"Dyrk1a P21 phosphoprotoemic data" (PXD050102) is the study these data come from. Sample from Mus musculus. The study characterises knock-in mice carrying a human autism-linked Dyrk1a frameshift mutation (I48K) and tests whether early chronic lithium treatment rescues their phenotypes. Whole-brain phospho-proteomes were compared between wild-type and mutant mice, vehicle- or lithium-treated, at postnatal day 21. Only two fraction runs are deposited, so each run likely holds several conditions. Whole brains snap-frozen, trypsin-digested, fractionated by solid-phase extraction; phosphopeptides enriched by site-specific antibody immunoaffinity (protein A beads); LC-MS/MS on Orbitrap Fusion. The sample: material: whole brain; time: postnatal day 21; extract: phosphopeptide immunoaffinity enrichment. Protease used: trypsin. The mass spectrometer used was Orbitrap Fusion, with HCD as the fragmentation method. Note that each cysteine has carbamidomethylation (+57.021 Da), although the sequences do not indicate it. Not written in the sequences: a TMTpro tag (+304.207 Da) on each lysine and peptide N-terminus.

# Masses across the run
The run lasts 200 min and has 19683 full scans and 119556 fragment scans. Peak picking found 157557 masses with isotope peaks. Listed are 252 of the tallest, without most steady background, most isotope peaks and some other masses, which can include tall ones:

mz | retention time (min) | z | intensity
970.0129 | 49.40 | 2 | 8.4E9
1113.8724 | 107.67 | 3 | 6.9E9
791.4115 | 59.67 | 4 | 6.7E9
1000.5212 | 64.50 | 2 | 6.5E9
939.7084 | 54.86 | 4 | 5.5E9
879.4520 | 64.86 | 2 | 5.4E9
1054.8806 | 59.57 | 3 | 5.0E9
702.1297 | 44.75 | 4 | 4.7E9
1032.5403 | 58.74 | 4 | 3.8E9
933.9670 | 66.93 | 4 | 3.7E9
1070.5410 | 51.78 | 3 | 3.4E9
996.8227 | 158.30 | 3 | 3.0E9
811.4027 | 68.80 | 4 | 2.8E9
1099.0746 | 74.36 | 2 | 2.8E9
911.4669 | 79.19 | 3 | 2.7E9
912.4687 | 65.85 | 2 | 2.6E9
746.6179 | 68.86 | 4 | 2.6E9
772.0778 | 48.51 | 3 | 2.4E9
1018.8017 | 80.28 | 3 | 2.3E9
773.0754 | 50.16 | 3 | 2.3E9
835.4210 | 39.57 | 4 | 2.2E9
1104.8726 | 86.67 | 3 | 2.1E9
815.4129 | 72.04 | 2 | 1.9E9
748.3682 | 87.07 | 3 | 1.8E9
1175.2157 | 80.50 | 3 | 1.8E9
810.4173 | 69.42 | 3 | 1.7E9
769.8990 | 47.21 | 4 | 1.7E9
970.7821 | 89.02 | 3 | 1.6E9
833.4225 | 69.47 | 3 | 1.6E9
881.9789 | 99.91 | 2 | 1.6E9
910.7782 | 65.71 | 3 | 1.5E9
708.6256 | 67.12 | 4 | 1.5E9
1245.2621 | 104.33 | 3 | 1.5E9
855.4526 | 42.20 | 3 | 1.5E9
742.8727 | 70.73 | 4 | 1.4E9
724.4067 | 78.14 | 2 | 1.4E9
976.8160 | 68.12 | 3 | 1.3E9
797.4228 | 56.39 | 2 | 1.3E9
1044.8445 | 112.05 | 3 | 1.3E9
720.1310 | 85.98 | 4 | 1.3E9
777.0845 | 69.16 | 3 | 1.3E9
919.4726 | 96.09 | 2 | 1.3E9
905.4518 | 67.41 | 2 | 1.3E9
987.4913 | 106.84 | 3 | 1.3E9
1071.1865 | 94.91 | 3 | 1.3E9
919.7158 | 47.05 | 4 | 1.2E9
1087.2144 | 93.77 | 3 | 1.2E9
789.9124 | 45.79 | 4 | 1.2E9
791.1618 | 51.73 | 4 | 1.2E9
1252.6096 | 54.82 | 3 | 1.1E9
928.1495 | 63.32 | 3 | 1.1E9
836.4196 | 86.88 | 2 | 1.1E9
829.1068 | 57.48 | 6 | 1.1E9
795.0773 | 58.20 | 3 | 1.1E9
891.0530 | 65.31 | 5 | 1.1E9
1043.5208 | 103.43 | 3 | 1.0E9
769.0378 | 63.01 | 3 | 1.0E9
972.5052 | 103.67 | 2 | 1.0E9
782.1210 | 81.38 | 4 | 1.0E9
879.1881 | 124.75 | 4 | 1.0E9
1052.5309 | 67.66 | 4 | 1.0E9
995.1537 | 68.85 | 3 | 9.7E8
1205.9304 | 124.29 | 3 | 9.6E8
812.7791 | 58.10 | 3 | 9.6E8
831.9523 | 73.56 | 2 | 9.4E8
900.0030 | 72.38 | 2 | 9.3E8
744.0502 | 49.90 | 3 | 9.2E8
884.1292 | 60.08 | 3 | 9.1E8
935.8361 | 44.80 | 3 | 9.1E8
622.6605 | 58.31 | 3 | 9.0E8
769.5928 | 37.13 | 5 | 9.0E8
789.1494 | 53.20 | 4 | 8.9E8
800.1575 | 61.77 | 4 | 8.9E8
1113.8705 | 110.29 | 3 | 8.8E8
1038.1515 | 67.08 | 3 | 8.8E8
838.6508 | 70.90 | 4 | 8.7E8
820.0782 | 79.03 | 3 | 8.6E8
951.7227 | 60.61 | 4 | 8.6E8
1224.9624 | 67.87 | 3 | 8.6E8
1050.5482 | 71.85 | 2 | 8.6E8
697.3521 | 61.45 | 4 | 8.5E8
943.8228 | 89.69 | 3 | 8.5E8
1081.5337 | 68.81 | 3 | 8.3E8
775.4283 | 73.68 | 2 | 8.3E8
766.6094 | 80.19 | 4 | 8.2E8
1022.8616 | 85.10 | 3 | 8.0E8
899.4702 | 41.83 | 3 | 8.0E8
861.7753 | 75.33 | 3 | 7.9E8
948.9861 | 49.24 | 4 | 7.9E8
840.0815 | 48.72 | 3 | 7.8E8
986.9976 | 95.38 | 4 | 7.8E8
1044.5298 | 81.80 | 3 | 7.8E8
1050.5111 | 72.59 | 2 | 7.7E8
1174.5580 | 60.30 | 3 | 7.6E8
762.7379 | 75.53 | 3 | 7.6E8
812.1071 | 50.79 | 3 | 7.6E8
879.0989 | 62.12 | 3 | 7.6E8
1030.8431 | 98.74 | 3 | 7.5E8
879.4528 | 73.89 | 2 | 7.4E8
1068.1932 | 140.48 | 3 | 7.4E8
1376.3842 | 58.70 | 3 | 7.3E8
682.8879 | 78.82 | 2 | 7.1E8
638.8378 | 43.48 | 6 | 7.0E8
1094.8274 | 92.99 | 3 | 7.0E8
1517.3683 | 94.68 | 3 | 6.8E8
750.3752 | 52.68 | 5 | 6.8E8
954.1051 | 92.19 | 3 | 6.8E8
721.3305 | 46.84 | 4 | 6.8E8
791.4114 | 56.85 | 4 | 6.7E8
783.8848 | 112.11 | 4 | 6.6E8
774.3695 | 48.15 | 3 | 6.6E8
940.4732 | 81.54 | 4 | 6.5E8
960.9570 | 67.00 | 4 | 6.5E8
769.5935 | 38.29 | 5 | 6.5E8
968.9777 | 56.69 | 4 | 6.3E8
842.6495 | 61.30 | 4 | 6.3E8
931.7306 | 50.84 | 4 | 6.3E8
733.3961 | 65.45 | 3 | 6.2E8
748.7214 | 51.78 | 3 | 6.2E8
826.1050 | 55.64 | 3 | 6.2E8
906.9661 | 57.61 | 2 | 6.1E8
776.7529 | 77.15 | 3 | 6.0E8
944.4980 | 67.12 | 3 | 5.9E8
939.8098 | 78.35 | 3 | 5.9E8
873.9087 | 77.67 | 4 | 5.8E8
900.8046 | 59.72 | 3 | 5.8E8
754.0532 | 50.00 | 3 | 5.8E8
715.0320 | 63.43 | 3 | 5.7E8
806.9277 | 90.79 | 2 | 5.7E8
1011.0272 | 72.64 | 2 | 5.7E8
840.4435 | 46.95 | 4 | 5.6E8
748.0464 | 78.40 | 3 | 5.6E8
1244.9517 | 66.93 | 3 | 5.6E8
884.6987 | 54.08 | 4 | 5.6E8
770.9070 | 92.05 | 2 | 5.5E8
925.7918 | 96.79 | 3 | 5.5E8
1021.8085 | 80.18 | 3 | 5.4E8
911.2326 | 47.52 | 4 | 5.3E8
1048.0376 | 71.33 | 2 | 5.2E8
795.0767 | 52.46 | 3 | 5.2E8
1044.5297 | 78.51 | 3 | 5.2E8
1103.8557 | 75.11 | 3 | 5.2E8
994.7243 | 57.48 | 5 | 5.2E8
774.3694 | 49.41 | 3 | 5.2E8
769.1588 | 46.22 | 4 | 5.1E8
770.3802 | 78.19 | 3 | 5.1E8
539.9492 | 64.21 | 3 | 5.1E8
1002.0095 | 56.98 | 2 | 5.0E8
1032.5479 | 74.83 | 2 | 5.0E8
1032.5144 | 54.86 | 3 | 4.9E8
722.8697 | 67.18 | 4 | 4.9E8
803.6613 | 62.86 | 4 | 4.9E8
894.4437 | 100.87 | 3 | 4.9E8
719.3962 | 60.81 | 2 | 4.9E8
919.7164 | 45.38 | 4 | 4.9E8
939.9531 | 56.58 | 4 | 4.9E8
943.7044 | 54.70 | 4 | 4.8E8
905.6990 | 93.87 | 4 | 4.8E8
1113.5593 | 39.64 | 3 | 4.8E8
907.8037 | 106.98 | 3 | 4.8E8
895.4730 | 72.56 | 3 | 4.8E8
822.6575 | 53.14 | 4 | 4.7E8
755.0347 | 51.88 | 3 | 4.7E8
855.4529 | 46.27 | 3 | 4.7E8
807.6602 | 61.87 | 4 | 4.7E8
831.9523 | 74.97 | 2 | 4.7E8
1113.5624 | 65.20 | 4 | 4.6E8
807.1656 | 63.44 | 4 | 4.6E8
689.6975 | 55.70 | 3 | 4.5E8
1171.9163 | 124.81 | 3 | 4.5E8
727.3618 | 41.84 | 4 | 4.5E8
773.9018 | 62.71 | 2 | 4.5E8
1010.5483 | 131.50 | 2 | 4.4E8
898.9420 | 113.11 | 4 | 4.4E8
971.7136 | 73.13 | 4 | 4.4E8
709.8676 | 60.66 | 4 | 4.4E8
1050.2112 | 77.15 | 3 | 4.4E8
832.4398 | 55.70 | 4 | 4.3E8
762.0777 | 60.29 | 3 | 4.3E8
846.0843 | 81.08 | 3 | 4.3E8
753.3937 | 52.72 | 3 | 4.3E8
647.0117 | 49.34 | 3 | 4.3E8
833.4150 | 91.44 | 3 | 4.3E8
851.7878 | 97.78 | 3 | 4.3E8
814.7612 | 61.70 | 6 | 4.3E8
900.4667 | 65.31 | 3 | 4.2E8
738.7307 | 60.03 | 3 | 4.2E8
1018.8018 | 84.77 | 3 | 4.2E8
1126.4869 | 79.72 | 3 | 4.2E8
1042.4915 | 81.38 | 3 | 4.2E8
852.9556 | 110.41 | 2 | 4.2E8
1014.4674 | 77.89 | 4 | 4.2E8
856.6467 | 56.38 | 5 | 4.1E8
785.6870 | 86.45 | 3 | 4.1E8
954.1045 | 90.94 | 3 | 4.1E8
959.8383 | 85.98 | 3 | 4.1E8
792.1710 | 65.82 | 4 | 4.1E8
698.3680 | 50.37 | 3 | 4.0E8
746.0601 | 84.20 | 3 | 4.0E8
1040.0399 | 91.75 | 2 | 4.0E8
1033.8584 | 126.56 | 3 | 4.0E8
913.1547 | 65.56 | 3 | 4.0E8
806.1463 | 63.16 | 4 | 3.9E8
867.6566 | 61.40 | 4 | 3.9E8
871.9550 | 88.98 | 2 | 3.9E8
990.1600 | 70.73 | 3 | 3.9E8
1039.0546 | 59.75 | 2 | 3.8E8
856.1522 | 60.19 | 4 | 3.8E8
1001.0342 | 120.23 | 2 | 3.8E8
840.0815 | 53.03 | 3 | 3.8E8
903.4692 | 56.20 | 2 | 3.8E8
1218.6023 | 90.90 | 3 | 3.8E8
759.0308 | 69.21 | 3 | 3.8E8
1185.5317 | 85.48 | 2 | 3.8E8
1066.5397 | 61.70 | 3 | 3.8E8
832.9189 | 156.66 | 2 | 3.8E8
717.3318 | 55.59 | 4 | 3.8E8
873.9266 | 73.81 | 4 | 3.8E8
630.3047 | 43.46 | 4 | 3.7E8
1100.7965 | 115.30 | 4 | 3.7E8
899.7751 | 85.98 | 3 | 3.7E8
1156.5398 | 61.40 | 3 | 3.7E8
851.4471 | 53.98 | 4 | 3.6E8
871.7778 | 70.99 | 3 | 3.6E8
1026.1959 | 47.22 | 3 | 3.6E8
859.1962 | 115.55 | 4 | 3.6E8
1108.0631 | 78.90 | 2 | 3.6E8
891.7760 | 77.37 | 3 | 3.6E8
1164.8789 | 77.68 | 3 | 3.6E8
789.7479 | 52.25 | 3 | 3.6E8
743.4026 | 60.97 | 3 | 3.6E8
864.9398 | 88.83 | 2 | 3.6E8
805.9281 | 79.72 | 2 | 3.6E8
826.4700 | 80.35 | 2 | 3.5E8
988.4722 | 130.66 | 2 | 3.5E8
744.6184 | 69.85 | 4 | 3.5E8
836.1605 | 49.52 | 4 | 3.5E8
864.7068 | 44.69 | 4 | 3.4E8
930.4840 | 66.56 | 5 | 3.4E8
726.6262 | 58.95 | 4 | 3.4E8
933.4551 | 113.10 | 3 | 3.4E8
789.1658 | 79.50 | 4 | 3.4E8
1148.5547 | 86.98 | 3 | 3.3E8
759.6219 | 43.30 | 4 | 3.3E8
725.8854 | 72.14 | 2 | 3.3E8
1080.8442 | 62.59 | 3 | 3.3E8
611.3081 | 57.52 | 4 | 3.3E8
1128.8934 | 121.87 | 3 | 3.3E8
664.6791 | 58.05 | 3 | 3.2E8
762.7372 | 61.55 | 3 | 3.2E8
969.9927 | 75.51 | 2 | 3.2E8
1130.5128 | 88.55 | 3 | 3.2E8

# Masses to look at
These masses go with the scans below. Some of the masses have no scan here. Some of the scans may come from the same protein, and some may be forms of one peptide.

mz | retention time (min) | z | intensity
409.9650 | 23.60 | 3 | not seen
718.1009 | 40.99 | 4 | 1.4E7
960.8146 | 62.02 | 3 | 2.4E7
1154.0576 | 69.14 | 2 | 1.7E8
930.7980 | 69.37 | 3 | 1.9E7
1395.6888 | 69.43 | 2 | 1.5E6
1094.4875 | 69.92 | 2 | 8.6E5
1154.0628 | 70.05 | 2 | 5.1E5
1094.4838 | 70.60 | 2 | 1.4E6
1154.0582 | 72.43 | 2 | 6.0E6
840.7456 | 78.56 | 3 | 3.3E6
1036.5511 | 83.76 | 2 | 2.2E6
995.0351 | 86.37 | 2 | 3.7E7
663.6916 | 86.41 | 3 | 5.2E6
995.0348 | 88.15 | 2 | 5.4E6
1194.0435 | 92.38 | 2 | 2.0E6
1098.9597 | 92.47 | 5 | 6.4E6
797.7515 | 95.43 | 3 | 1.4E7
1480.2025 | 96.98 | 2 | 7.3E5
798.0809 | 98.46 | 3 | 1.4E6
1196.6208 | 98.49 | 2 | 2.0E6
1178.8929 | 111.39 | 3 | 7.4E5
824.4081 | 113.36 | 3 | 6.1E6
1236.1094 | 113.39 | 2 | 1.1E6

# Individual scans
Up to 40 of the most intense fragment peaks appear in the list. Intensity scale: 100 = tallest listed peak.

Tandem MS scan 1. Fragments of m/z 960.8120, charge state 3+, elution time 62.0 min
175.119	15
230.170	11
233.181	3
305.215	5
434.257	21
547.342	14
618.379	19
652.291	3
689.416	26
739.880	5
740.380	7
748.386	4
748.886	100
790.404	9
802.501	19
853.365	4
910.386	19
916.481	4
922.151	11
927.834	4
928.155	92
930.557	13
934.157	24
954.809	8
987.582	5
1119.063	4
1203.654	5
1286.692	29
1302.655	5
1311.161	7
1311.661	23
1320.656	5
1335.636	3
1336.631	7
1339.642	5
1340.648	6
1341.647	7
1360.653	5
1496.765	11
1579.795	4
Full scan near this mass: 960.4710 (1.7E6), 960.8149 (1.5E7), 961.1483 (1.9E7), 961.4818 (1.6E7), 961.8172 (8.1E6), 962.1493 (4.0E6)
Peak identities: 175.119 is y1 +R; 652.291 is y6; 853.365 is y9 +GGS; 910.386 is y10 +G; 1496.765 is y13 +PGK; 748.886 is y13^2; 434.257 is b1 +E; 547.342 is b2 +L; 618.379 is b3 +A; 689.416 is b4 +A; 802.501 is b5 +L; 930.557 is b6 +Q; 987.582 is b7 +G; 1203.654 is b9 +SE; 739.880 is y13-18^2; 1579.795 is y14-98; 790.404 is y14-98^2; 1286.692 is b10-98; 928.155 is prec-98^3; 954.809 is prec-18^3; 305.215 is whole tag; 740.380 is y13-18^2+i
Possible sequences:
1) ELAALQGSET[Phospho]PGKGGGSSSSSER 0.99

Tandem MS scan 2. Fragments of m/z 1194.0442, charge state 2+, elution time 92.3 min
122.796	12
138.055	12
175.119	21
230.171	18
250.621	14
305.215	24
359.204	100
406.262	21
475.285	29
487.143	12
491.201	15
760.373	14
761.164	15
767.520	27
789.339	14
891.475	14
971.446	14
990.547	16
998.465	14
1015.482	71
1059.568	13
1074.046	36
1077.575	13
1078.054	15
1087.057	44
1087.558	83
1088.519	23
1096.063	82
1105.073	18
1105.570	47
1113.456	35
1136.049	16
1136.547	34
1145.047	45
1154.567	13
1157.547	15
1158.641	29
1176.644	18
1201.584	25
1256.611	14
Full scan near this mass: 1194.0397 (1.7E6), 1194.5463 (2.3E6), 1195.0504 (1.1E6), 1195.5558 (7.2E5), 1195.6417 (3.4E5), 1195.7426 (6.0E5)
Peak identities: 175.119 is y1 +R; 359.204 is y3 +PS; 1113.456 is y11; 406.262 is b1 +T; 789.339 is b4 +S[Phospho]SE; 1088.519 is b7 +SIV; 1015.482 is y11-98; 1201.584 is y13-98; 475.285 is b2-98; 891.475 is b6-98; 971.446 is b6-18; 990.547 is b7-98; 1077.575 is b8-98; 1157.547 is b8-18; 1176.644 is b9-98; 1256.611 is b9-18; 1145.047 is prec-98^2; 305.215 is whole tag
Possible sequences:
1) TS[Phospho]SESIVSVPASSTSGS[Phospho]PSR 0.55
2) TSS[Phospho]ESIVSVPASSTSGS[Phospho]PSR 0.10
3) TS[Phospho]SESIVSVPASS[Phospho]TSGSPSR 0.05
4) TS[Phospho]SESIVSVPASSTS[Phospho]GSPSR 0.05
5) other 0.25

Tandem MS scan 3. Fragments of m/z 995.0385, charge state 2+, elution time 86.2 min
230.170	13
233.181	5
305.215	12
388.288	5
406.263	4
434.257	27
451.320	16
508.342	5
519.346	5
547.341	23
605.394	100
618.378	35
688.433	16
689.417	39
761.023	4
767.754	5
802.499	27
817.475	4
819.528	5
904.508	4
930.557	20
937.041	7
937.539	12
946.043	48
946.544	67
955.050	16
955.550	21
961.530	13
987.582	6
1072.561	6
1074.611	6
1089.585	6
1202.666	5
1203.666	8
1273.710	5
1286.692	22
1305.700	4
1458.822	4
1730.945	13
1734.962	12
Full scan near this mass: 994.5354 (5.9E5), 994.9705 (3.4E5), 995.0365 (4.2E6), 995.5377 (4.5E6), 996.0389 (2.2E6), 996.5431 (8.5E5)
Compared with scan 1, this peptide measures about 891.35 Da lighter. The peaks in common include scan 1's b1, b2, b3, b4, b5, b6, b7 and b9.
Peak identities: 451.320 is y1 +K; 508.342 is y2 +G; 605.394 is y3 +P; 434.257 is b1 +E; 547.341 is b2 +L; 618.378 is b3 +A; 689.417 is b4 +A; 802.499 is b5 +L; 930.557 is b6 +Q; 987.582 is b7 +G; 1074.611 is b8 +S; 1203.666 is b9 +E; 688.433 is y4-98; 817.475 is y5-98; 904.508 is y6-98; 961.530 is y7-98; 1089.585 is y8-98; 1202.666 is y9-98; 1273.710 is y10-98; 1286.692 is b10-98; 406.263 is a1; 519.346 is a2; 946.043 is prec-98^2; 305.215 is whole tag; 946.544 is prec-98^2+i
Possible sequences:
1) ELAALQGSET[Phospho]PGK 0.99

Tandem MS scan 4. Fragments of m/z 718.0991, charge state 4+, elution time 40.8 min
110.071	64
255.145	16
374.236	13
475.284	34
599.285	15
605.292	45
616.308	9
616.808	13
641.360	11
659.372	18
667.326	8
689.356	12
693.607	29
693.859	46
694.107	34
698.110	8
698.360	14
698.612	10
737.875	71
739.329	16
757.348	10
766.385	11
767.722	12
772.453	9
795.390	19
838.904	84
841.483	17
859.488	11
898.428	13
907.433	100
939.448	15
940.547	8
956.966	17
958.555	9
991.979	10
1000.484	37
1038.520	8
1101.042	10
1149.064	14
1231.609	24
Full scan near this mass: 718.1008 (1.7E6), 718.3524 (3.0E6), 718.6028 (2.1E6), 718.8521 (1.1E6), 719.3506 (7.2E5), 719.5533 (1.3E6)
Peak identities: 1231.609 is y11; 616.308 is y11^2; 737.875 is y13^2 +SR; 795.390 is y14^2 +D; 838.904 is y15^2 +S; 907.433 is y16^2 +H; 605.292 is y16^3; 956.966 is y17^2 +V; 1000.484 is y18^2 +S; 667.326 is y18^3; 1149.064 is y21^2 +PSL; 766.385 is y21^3; 757.348 is b4; 255.145 is y2-17; 898.428 is y16-18^2; 991.979 is y18-17^2; 475.284 is b2-98; 659.372 is b4-98; 739.329 is b4-18; 772.453 is b5-98; 859.488 is b6-98; 939.448 is b6-18; 958.555 is b7-98; 1038.520 is b7-18; 693.607 is prec-98^4; 110.071 is immonium H; 616.808 is y11^2+i; 693.859 is prec-98^4+i; 694.107 is prec-98^4+2i
Possible sequences:
1) S[Phospho]TPSLSVHSDSRPPSSTYQQAPR 0.70
2) ST[Phospho]PSLSVHSDSRPPSSTYQQAPR 0.20

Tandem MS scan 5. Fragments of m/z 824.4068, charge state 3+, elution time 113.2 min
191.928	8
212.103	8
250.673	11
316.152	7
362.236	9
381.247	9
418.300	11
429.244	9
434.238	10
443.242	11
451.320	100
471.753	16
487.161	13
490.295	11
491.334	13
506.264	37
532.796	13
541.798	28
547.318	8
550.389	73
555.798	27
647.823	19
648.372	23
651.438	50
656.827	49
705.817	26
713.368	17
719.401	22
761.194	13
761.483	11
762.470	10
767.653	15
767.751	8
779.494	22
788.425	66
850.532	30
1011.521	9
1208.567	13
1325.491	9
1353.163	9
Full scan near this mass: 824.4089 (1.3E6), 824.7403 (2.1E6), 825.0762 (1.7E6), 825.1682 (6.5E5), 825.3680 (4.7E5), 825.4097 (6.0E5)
Peak identities: 451.320 is y1 +K; 550.389 is y2 +V; 651.438 is y3 +T; 779.494 is y4 +Q; 850.532 is y5 +A; 362.236 is b1 +G; 490.295 is b2 +Q; 547.318 is b3 +G; 719.401 is b5 +TA; 761.483 is y4-18; 762.470 is y4-17; 381.247 is y4-18^2; 788.425 is b6-98; 1208.567 is b10-98; 316.152 is int(SDL)
Possible sequences:
1) GQGTAS[Phospho]PGS[Phospho]VSDLAQTVK 0.70
2) GQGTAS[Phospho]PGSVS[Phospho]DLAQTVK 0.30

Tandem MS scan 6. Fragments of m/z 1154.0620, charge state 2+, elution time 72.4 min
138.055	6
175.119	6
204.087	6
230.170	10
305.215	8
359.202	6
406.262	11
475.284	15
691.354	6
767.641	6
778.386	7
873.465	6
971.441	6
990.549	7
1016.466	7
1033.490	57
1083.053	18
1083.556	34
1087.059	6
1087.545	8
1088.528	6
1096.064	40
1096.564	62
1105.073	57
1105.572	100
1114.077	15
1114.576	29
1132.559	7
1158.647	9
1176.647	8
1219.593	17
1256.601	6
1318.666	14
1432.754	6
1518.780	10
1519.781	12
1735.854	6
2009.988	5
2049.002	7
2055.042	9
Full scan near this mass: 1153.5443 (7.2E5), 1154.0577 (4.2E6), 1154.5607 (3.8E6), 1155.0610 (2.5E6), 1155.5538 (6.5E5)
Peak identities: 175.119 is y1 +R; 359.202 is y3 +PS; 1033.490 is y11; 1132.559 is y12 +V; 1219.593 is y13 +S; 1318.666 is y14 +V; 1518.780 is y16 +SI; 406.262 is b1 +T; 1088.528 is b7; 1016.466 is y11-17; 475.284 is b2-98; 691.354 is b4-98; 778.386 is b5-98; 971.441 is b6-18; 990.549 is b7-98; 1176.647 is b9-98; 1256.601 is b9-18; 1105.073 is prec-98^2; 305.215 is whole tag; 1105.572 is prec-98^2+i; 1519.781 is y16+i
Possible sequences:
1) TS[Phospho]SESIVSVPASSTSGSPSR 0.75
2) TSS[Phospho]ESIVSVPASSTSGSPSR 0.20

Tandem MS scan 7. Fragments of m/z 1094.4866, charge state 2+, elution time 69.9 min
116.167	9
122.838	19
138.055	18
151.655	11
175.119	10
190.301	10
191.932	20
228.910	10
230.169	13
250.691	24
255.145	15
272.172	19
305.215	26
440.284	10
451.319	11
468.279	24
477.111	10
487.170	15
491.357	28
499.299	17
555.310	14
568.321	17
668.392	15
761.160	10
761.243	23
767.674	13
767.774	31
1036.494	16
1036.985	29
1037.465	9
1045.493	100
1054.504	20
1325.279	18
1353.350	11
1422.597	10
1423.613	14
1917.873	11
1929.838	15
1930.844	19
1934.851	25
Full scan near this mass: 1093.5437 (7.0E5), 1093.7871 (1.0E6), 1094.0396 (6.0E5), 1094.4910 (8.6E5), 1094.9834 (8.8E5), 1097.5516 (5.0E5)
Peak identities: 175.119 is y1 +R; 272.172 is y2 +P; 499.299 is y5 +GGL; 468.279 is b1 +Y; 555.310 is b2 +S; 668.392 is b3 +I; 255.145 is y2-17; 568.321 is y6-98; 1422.597 is y15-98; 440.284 is a1; 1045.493 is prec-98^2; 305.215 is whole tag
Possible sequences:
1) YSISSSCSSSGDS[Phospho]GGLPR 0.80
2) other 0.20

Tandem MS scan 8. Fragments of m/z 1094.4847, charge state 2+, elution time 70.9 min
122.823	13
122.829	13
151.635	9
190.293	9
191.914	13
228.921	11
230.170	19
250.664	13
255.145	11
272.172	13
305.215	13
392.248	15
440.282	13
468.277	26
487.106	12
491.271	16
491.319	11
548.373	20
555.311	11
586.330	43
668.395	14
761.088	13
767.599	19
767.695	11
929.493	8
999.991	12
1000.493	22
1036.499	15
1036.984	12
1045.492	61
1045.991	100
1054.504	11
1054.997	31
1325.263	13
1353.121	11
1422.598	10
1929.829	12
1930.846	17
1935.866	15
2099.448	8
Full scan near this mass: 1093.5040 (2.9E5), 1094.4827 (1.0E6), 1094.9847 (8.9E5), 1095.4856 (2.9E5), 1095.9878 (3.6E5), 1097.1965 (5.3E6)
Peak identities: 272.172 is y2 +PR; 586.330 is y6; 468.277 is b1 +Y; 555.311 is b2 +S; 668.395 is b3 +I; 929.493 is b6 +SSS; 255.145 is y2-17; 1422.598 is y15-98; 440.282 is a1; 1045.492 is prec-98^2; 305.215 is whole tag; 1045.991 is prec-98^2+i
Possible sequences:
1) YSISSSCS[Phospho]SSGDSGGLPR 0.30
2) YSISSSCSS[Phospho]SGDSGGLPR 0.25
3) YSISSSCSSS[Phospho]GDSGGLPR 0.25
4) other 0.20

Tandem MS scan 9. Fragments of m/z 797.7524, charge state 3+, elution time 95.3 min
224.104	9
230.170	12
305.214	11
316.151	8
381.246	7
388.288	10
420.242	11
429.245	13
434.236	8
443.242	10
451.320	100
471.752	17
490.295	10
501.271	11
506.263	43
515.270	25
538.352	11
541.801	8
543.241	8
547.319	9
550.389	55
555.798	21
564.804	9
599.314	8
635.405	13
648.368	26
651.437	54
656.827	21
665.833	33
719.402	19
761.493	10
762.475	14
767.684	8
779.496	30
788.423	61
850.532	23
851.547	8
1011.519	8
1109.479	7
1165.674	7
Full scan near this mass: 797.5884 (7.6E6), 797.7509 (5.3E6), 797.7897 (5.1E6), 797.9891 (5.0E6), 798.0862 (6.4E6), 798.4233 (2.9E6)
Peak identities: 451.320 is y1 +K; 550.389 is y2 +V; 651.437 is y3 +T; 779.496 is y4 +Q; 850.532 is y5 +A; 1165.674 is y8 +SDL; 490.295 is b2 +GQ; 547.319 is b3 +G; 648.368 is b4 +T; 719.402 is b5 +A; 762.475 is y4-17; 381.246 is y4-18^2; 788.423 is b6-98; 316.151 is int(SDL); 543.241 is int(PGSVSD); 305.214 is whole tag
Possible sequences:
1) GQGTAS[Phospho]PGSVSDLAQTVK 0.99

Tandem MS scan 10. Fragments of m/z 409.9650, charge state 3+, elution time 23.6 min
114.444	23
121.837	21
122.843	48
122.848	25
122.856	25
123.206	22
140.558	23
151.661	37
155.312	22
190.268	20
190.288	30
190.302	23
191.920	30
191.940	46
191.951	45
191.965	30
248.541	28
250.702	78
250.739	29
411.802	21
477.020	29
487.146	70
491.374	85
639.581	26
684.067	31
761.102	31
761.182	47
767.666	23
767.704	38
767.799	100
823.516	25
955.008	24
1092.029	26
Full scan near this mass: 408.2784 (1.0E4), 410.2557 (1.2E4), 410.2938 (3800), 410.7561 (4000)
Peak identities: no assignments
Possible sequences: unknown

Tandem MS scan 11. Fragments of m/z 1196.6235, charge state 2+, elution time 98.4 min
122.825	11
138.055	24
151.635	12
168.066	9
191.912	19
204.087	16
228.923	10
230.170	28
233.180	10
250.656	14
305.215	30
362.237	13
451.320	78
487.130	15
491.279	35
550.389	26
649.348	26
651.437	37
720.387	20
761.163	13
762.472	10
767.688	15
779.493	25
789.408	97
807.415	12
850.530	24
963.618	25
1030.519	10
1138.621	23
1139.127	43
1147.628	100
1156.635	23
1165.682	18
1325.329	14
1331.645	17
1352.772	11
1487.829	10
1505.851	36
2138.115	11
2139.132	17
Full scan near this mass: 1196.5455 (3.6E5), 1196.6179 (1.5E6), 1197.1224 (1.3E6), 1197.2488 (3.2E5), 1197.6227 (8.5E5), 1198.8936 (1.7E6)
Compared with scan 9, this peptide measures about 1.00 Da heavier. The peaks in common include scan 9's y1, y2, y3, y4, y5 and y8.
Peak identities: 451.320 is y1 +K; 550.389 is y2 +V; 651.437 is y3 +T; 779.493 is y4 +Q; 850.530 is y5 +A; 963.618 is y6 +L; 1165.682 is y8 +SD; 1505.851 is y12; 362.237 is b1 +G; 491.279 is b2 +Q[Deamidated]; 762.472 is y4-17; 1487.829 is y12-18; 789.408 is b6-98; 1030.519 is b9-98; 1331.645 is b12-98; 1147.628 is prec-98^2; 305.215 is whole tag
Possible sequences:
1) GQ[Deamidated]GT[Phospho]ASPGSVSDLAQTVK 0.90

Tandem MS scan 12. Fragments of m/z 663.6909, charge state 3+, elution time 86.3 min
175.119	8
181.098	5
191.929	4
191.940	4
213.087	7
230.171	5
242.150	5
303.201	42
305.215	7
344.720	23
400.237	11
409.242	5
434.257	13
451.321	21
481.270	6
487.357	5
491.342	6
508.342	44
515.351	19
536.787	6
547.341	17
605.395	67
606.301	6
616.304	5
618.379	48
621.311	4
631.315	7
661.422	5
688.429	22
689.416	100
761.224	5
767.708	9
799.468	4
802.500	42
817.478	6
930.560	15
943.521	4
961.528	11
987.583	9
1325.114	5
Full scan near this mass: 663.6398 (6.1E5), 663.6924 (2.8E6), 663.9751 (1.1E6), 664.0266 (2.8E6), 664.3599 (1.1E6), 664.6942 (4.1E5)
Same neutral mass as scan 3, in a different charge state and at about the same time. The peaks in common include scan 3's b3, b4, b5, b6, b7, y1, y2 and y3.
Peak identities: 451.321 is y1 +K; 508.342 is y2 +G; 605.395 is y3 +P; 303.201 is y3^2; 434.257 is b1 +E; 547.341 is b2 +L; 618.379 is b3 +A; 689.416 is b4 +A; 802.500 is b5 +L; 930.560 is b6 +Q; 987.583 is b7 +G; 688.429 is y4-98; 344.720 is y4-98^2; 817.478 is y5-98; 409.242 is y5-98^2; 961.528 is y7-98; 481.270 is y7-98^2; 661.422 is a4; 242.150 is int(LQ); 305.215 is whole tag
Possible sequences:
1) ELAALQGSET[Phospho]PGK 0.99

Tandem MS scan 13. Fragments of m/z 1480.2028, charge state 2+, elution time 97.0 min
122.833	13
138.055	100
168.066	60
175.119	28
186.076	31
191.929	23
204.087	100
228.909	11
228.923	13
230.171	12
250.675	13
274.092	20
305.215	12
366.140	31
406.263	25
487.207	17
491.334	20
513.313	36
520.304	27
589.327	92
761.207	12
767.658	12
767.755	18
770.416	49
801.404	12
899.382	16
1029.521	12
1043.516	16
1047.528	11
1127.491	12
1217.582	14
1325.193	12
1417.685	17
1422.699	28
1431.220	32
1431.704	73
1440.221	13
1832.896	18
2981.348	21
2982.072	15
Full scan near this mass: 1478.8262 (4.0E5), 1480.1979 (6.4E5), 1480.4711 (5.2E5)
Peak identities: 175.119 is y1 +R; 513.313 is y4 +PLQ; 770.416 is y6 +QE; 1043.516 is y9 +GTD; 1217.582 is y11 +SS; 1417.685 is y13 +SL; 1832.896 is y17; 406.263 is b1 +T; 520.304 is b2 +N; 899.382 is b5 +S[Phospho]PD; 1127.491 is b7 +LD; 589.327 is b3-98; 801.404 is b5-98; 1029.521 is b7-98; 1431.220 is prec-98^2; 305.215 is whole tag
Possible sequences:
1) TNS[Phospho]PDLDSQSLSLSSGTDQEPLQR 0.90

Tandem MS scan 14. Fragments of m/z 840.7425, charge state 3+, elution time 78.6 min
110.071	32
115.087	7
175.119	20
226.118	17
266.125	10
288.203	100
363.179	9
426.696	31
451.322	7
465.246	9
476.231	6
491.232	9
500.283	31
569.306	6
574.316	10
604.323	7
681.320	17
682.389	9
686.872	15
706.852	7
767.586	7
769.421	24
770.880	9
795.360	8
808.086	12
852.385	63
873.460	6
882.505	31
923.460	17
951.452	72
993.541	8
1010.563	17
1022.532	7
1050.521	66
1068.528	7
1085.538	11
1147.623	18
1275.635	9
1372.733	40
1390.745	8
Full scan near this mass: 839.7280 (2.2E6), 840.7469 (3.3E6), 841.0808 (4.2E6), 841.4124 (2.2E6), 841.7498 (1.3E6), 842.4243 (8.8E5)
Peak identities: 175.119 is y1 +R; 288.203 is y2 +I; 500.283 is y4 +PD; 465.246 is b1 +C; 681.320 is b3 +TD; 795.360 is b4 +N; 852.385 is b5 +G; 951.452 is b6 +V; 1050.521 is b7 +V; 1275.635 is b9 +PQ; 706.852 is b10^2 +H; 770.880 is b11^2 +Q; 569.306 is y5-98; 682.389 is y6-98; 769.421 is y7-98; 882.505 is y8-98; 1010.563 is y9-98; 1147.623 is y10-98; 574.316 is y10-98^2; 1372.733 is y12-98; 686.872 is y12-98^2; 923.460 is a6; 1022.532 is a7; 808.086 is prec-98^3; 226.118 is int(PQ); 266.125 is int(QH); 363.179 is int(PQH); 604.323 is int(PQHQL); 110.071 is immonium H
Possible sequences:
1) CTDNGVVPQHQLSIS[Phospho]PDIR 0.99

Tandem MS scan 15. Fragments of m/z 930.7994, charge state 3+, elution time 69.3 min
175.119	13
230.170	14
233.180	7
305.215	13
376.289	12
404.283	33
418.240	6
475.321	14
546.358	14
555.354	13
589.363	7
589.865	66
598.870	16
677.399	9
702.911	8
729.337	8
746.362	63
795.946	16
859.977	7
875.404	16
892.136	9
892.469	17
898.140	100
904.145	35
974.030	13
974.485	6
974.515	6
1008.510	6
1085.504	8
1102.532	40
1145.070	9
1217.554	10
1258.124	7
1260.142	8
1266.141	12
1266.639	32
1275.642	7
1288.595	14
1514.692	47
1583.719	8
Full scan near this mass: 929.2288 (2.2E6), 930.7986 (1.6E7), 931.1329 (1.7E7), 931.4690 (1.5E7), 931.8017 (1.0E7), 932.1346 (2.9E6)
Peak identities: 175.119 is y1 +R; 418.240 is y4 +GVS; 746.362 is y7 +PAC; 875.404 is y8 +E; 1102.532 is y10 +QV; 1217.554 is y11 +D; 1288.595 is y12 +A; 1514.692 is y14 +PE; 404.283 is b1 +V; 475.321 is b2 +A; 546.358 is b3 +A; 677.399 is b4 +M; 555.354 is b5^2 +K; 729.337 is y7-17; 1085.504 is y10-17; 1583.719 is y15-98; 1008.510 is y16-98^2; 1145.070 is y19-98^2; 589.865 is b6-98^2; 702.911 is b8-98^2; 795.946 is b10-98^2; 859.977 is b11-98^2; 974.030 is b13-98^2; 376.289 is a1; 898.140 is prec-98^3; 305.215 is whole tag
Possible sequences:
1) VAAMKS[Phospho]PEADQVEPACGVSR 0.99

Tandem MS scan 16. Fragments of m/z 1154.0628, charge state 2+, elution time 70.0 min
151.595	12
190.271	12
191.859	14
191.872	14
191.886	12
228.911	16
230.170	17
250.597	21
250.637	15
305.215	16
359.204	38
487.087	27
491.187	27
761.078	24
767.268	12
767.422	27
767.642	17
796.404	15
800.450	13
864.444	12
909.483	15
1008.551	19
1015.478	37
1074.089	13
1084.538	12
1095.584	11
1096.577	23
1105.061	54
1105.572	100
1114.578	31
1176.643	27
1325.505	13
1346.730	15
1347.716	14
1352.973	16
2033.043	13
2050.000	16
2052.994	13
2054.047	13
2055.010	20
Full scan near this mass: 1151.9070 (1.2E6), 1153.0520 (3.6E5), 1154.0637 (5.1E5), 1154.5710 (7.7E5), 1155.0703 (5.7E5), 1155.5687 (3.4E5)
Peak identities: 359.204 is y3 +PSR; 796.404 is b5; 909.483 is b6 +I; 1008.551 is b7 +V; 1095.584 is b8 +S; 1015.478 is y11-98; 1176.643 is b9-18; 1105.061 is prec-98^2; 305.215 is whole tag; 1105.572 is prec-98^2+i
Possible sequences:
1) TSSESIVSVPASSTSGS[Phospho]PSR 0.60
2) TSSESIVSVPAS[Phospho]STSGSPSR 0.10
3) TSSESIVSVPASS[Phospho]TSGSPSR 0.10
4) TSSESIVSVPASSTS[Phospho]GSPSR 0.05
5) other 0.15

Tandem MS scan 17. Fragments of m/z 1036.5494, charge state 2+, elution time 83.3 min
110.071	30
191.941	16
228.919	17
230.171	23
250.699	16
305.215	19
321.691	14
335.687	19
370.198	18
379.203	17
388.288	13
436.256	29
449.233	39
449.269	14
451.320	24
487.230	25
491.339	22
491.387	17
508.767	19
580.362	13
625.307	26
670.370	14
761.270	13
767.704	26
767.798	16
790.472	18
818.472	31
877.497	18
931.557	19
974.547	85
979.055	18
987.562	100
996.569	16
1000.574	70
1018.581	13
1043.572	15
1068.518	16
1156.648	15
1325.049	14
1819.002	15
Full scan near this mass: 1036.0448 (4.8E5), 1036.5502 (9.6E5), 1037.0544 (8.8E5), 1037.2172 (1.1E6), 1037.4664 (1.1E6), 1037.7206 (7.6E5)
Peak identities: 451.320 is y1 +K; 580.362 is y2 +E; 877.497 is y5 +PAE; 974.547 is y6 +P; 818.472 is b5; 931.557 is b6 +L; 1043.572 is y7-98; 1156.648 is y8-98; 1000.574 is b7-98; 790.472 is a5; 987.562 is prec-98^2; 305.215 is whole tag
Possible sequences:
1) TQNGLLS[Phospho]PPAEEK 0.99

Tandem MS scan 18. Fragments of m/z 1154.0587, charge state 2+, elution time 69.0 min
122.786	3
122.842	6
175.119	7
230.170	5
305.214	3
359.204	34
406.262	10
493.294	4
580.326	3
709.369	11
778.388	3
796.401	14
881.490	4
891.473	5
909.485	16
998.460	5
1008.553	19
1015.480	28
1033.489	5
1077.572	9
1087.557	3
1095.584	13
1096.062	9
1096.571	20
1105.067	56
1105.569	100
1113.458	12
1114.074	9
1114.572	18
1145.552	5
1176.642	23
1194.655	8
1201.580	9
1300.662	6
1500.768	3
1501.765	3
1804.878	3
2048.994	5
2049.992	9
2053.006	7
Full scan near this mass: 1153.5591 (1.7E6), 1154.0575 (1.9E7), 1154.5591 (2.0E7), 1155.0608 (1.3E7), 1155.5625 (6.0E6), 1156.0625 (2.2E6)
Peak identities: 175.119 is y1 +R; 359.204 is y3 +PS; 1113.458 is y11; 406.262 is b1 +T; 493.294 is b2 +S; 580.326 is b3 +S; 709.369 is b4 +E; 796.401 is b5 +S; 909.485 is b6 +I; 1008.553 is b7 +V; 1095.584 is b8 +S; 1194.655 is b9 +V; 1015.480 is y11-98; 1201.580 is y13-98; 1500.768 is y16-98; 778.388 is b5-18; 891.473 is b6-18; 1077.572 is b8-18; 1176.642 is b9-18; 881.490 is a6; 1105.067 is prec-98^2; 1145.552 is prec-17^2; 305.214 is whole tag; 1105.569 is prec-98^2+i; 1501.765 is y16-98+i
Possible sequences:
1) TSSESIVSVPASS[Phospho]TSGSPSR 0.25
2) TSSESIVSVPAS[Phospho]STSGSPSR 0.25
3) TSSESIVSVPASSTS[Phospho]GSPSR 0.25
4) TSSESIVSVPASST[Phospho]SGSPSR 0.10

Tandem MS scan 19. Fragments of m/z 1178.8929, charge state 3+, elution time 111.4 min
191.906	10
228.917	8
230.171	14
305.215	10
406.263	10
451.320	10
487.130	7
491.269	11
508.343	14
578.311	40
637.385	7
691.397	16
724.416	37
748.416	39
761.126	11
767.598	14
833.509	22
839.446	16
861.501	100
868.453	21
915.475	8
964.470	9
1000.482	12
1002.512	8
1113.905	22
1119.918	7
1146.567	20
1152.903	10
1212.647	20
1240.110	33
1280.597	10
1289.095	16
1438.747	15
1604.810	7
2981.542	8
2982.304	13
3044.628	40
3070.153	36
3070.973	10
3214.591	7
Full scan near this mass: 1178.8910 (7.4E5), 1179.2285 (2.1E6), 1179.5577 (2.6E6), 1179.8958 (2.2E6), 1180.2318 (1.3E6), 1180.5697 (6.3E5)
Peak identities: 451.320 is y1 +K; 508.343 is y2 +G; 637.385 is y3 +E; 724.416 is y4 +S; 406.263 is b1 +T; 578.311 is b3 +GD; 691.397 is b4 +L; 748.416 is b5 +G; 861.501 is b6 +I; 868.453 is b14-98^2; 1000.482 is b16-98^2; 833.509 is a6; 305.215 is whole tag
Possible sequences:
1) TGDLGIPPNPEDRS[Phospho]PS[Phospho]PEPIYNSEGK 0.85
2) other 0.15

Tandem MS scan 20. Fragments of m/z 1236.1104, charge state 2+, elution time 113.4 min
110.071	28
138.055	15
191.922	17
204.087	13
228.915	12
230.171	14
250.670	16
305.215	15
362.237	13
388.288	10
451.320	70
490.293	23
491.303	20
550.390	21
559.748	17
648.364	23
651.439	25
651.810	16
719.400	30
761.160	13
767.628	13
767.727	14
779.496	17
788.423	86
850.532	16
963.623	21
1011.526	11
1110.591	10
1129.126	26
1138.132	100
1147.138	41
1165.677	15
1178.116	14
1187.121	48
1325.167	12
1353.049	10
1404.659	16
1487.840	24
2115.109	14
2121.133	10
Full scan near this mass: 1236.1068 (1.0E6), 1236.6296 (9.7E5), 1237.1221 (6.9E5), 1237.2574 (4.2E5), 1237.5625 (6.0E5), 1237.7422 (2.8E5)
Against scan 9, this peptide measures about 79.97 Da heavier. Recurring here: scan 9's b4, b5, y1, y2, y3, y4, y5 and y8.
Peak identities: 451.320 is y1 +K; 550.390 is y2 +V; 651.439 is y3 +T; 779.496 is y4 +Q; 850.532 is y5 +A; 963.623 is y6 +L; 1165.677 is y8 +SD; 362.237 is b1 +G; 490.293 is b2 +Q; 648.364 is b4 +GT; 719.400 is b5 +A; 1487.840 is y12-98; 788.423 is b6-98; 1187.121 is prec-98^2; 305.215 is whole tag
Possible sequences:
1) GQGTAS[Phospho]PGS[Phospho]VSDLAQTVK 0.95

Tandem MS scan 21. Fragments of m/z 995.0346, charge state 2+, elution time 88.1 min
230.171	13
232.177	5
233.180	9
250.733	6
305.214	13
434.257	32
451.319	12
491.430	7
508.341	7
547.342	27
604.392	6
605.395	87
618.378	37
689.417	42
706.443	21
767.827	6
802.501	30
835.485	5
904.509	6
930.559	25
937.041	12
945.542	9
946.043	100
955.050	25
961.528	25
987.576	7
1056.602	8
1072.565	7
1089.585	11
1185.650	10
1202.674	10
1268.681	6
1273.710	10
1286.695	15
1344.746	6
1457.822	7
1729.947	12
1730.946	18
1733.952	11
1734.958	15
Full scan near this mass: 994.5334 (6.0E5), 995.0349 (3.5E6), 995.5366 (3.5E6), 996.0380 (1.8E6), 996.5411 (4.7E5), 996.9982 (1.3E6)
The same neutral mass as scan 12, at another charge, but 2 min later. A modification may sit on another residue here, which would move the fragments between the two sites. The peaks in common include scan 12's b3, b4, b5, b6, b7, y1, y2 and y3.
Peak identities: 451.319 is y1 +K; 508.341 is y2 +G; 605.395 is y3 +P; 706.443 is y4 +T; 835.485 is y5 +E; 434.257 is b1 +E; 547.342 is b2 +L; 618.378 is b3 +A; 689.417 is b4 +A; 802.501 is b5 +L; 930.559 is b6 +Q; 987.576 is b7 +G; 904.509 is y6-98; 961.528 is y7-98; 1089.585 is y8-98; 1202.674 is y9-98; 1273.710 is y10-98; 1344.746 is y11-98; 1457.822 is y12-98; 1056.602 is b8-98; 1185.650 is b9-98; 1286.695 is b10-98; 946.043 is prec-98^2; 305.214 is whole tag
Possible sequences:
1) ELAALQGS[Phospho]ETPGK 0.99

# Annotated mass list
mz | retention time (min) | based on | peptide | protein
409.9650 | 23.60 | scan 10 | no label | -
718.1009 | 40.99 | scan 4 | S[Phospho]TPSLSVHSDSRPPSSTYQQAPR (site uncertain) | Ablim2
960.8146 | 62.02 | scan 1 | ELAALQGSET[Phospho]PGKGGGSSSSSER | Chrm1
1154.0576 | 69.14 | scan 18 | TSSESIVSVPASS[Phospho]TSGSPSR (site uncertain) | Ablim2
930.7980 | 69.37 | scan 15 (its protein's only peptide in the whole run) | VAAMKS[Phospho]PEADQVEPACGVSR | Fam110b (rests on one peptide)
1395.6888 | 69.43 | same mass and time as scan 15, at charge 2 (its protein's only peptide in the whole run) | VAAMKS[Phospho]PEADQVEPACGVSR | Fam110b (rests on one peptide)
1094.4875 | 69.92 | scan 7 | YSISSSCSSSGDS[Phospho]GGLPR (uncertain) | Adcy9, if the peptide is right
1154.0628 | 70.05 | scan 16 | TSSESIVSVPASSTSGS[Phospho]PSR (site uncertain) | Ablim2
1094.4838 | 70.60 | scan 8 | YSISSSCS[Phospho]SSGDSGGLPR (site uncertain) | Adcy9
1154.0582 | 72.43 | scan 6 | TS[Phospho]SESIVSVPASSTSGSPSR (site uncertain) | Ablim2
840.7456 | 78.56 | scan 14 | CTDNGVVPQHQLSIS[Phospho]PDIR | Adcy9
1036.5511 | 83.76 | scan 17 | TQNGLLS[Phospho]PPAEEK | Adcy9
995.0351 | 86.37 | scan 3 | ELAALQGSET[Phospho]PGK | Chrm1
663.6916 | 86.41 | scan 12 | ELAALQGSET[Phospho]PGK | Chrm1
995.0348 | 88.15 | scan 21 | ELAALQGS[Phospho]ETPGK | Chrm1
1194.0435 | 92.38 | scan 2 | TS[Phospho]SESIVSVPASSTSGS[Phospho]PSR (uncertain) | Ablim2, if the peptide is right
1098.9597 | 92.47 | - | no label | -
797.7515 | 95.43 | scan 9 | GQGTAS[Phospho]PGSVSDLAQTVK | Adcy9
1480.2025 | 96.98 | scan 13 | TNS[Phospho]PDLDSQSLSLSSGTDQEPLQR | Ablim2
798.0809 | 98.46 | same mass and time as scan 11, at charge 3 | GQ[Deamidated]GT[Phospho]ASPGSVSDLAQTVK | Adcy9
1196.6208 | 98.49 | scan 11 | GQ[Deamidated]GT[Phospho]ASPGSVSDLAQTVK | Adcy9
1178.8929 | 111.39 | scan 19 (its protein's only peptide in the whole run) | TGDLGIPPNPEDRS[Phospho]PS[Phospho]PEPIYNSEGK | Sf1 (rests on one peptide)
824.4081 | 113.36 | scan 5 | GQGTAS[Phospho]PGS[Phospho]VSDLAQTVK (site uncertain) | Adcy9
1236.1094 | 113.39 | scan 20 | GQGTAS[Phospho]PGS[Phospho]VSDLAQTVK | Adcy9

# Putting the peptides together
- Scans 1, 3, 12 and 21: 2 peptides of Muscarinic acetylcholine receptor M1 (Chrm1, P12657). These scans cover residues 221-243 of its 460 residues.
- Scans 4, 6, 13, 16 and 18: 3 peptides of Actin-binding LIM protein 2 (Ablim2, Q8BL65). These scans cover residues 278-297, 397-419 and 475-498 of its 612 residues. Scan 2 may belong here too.
- Scans 5, 8, 9, 11, 14, 17 and 20: 4 peptides of Adenylate cyclase type 9 (Adcy9, P51830). These scans cover residues 48-65, 605-622, 672-684 and 1245-1263 of its 1353 residues. Scan 7 may belong here too.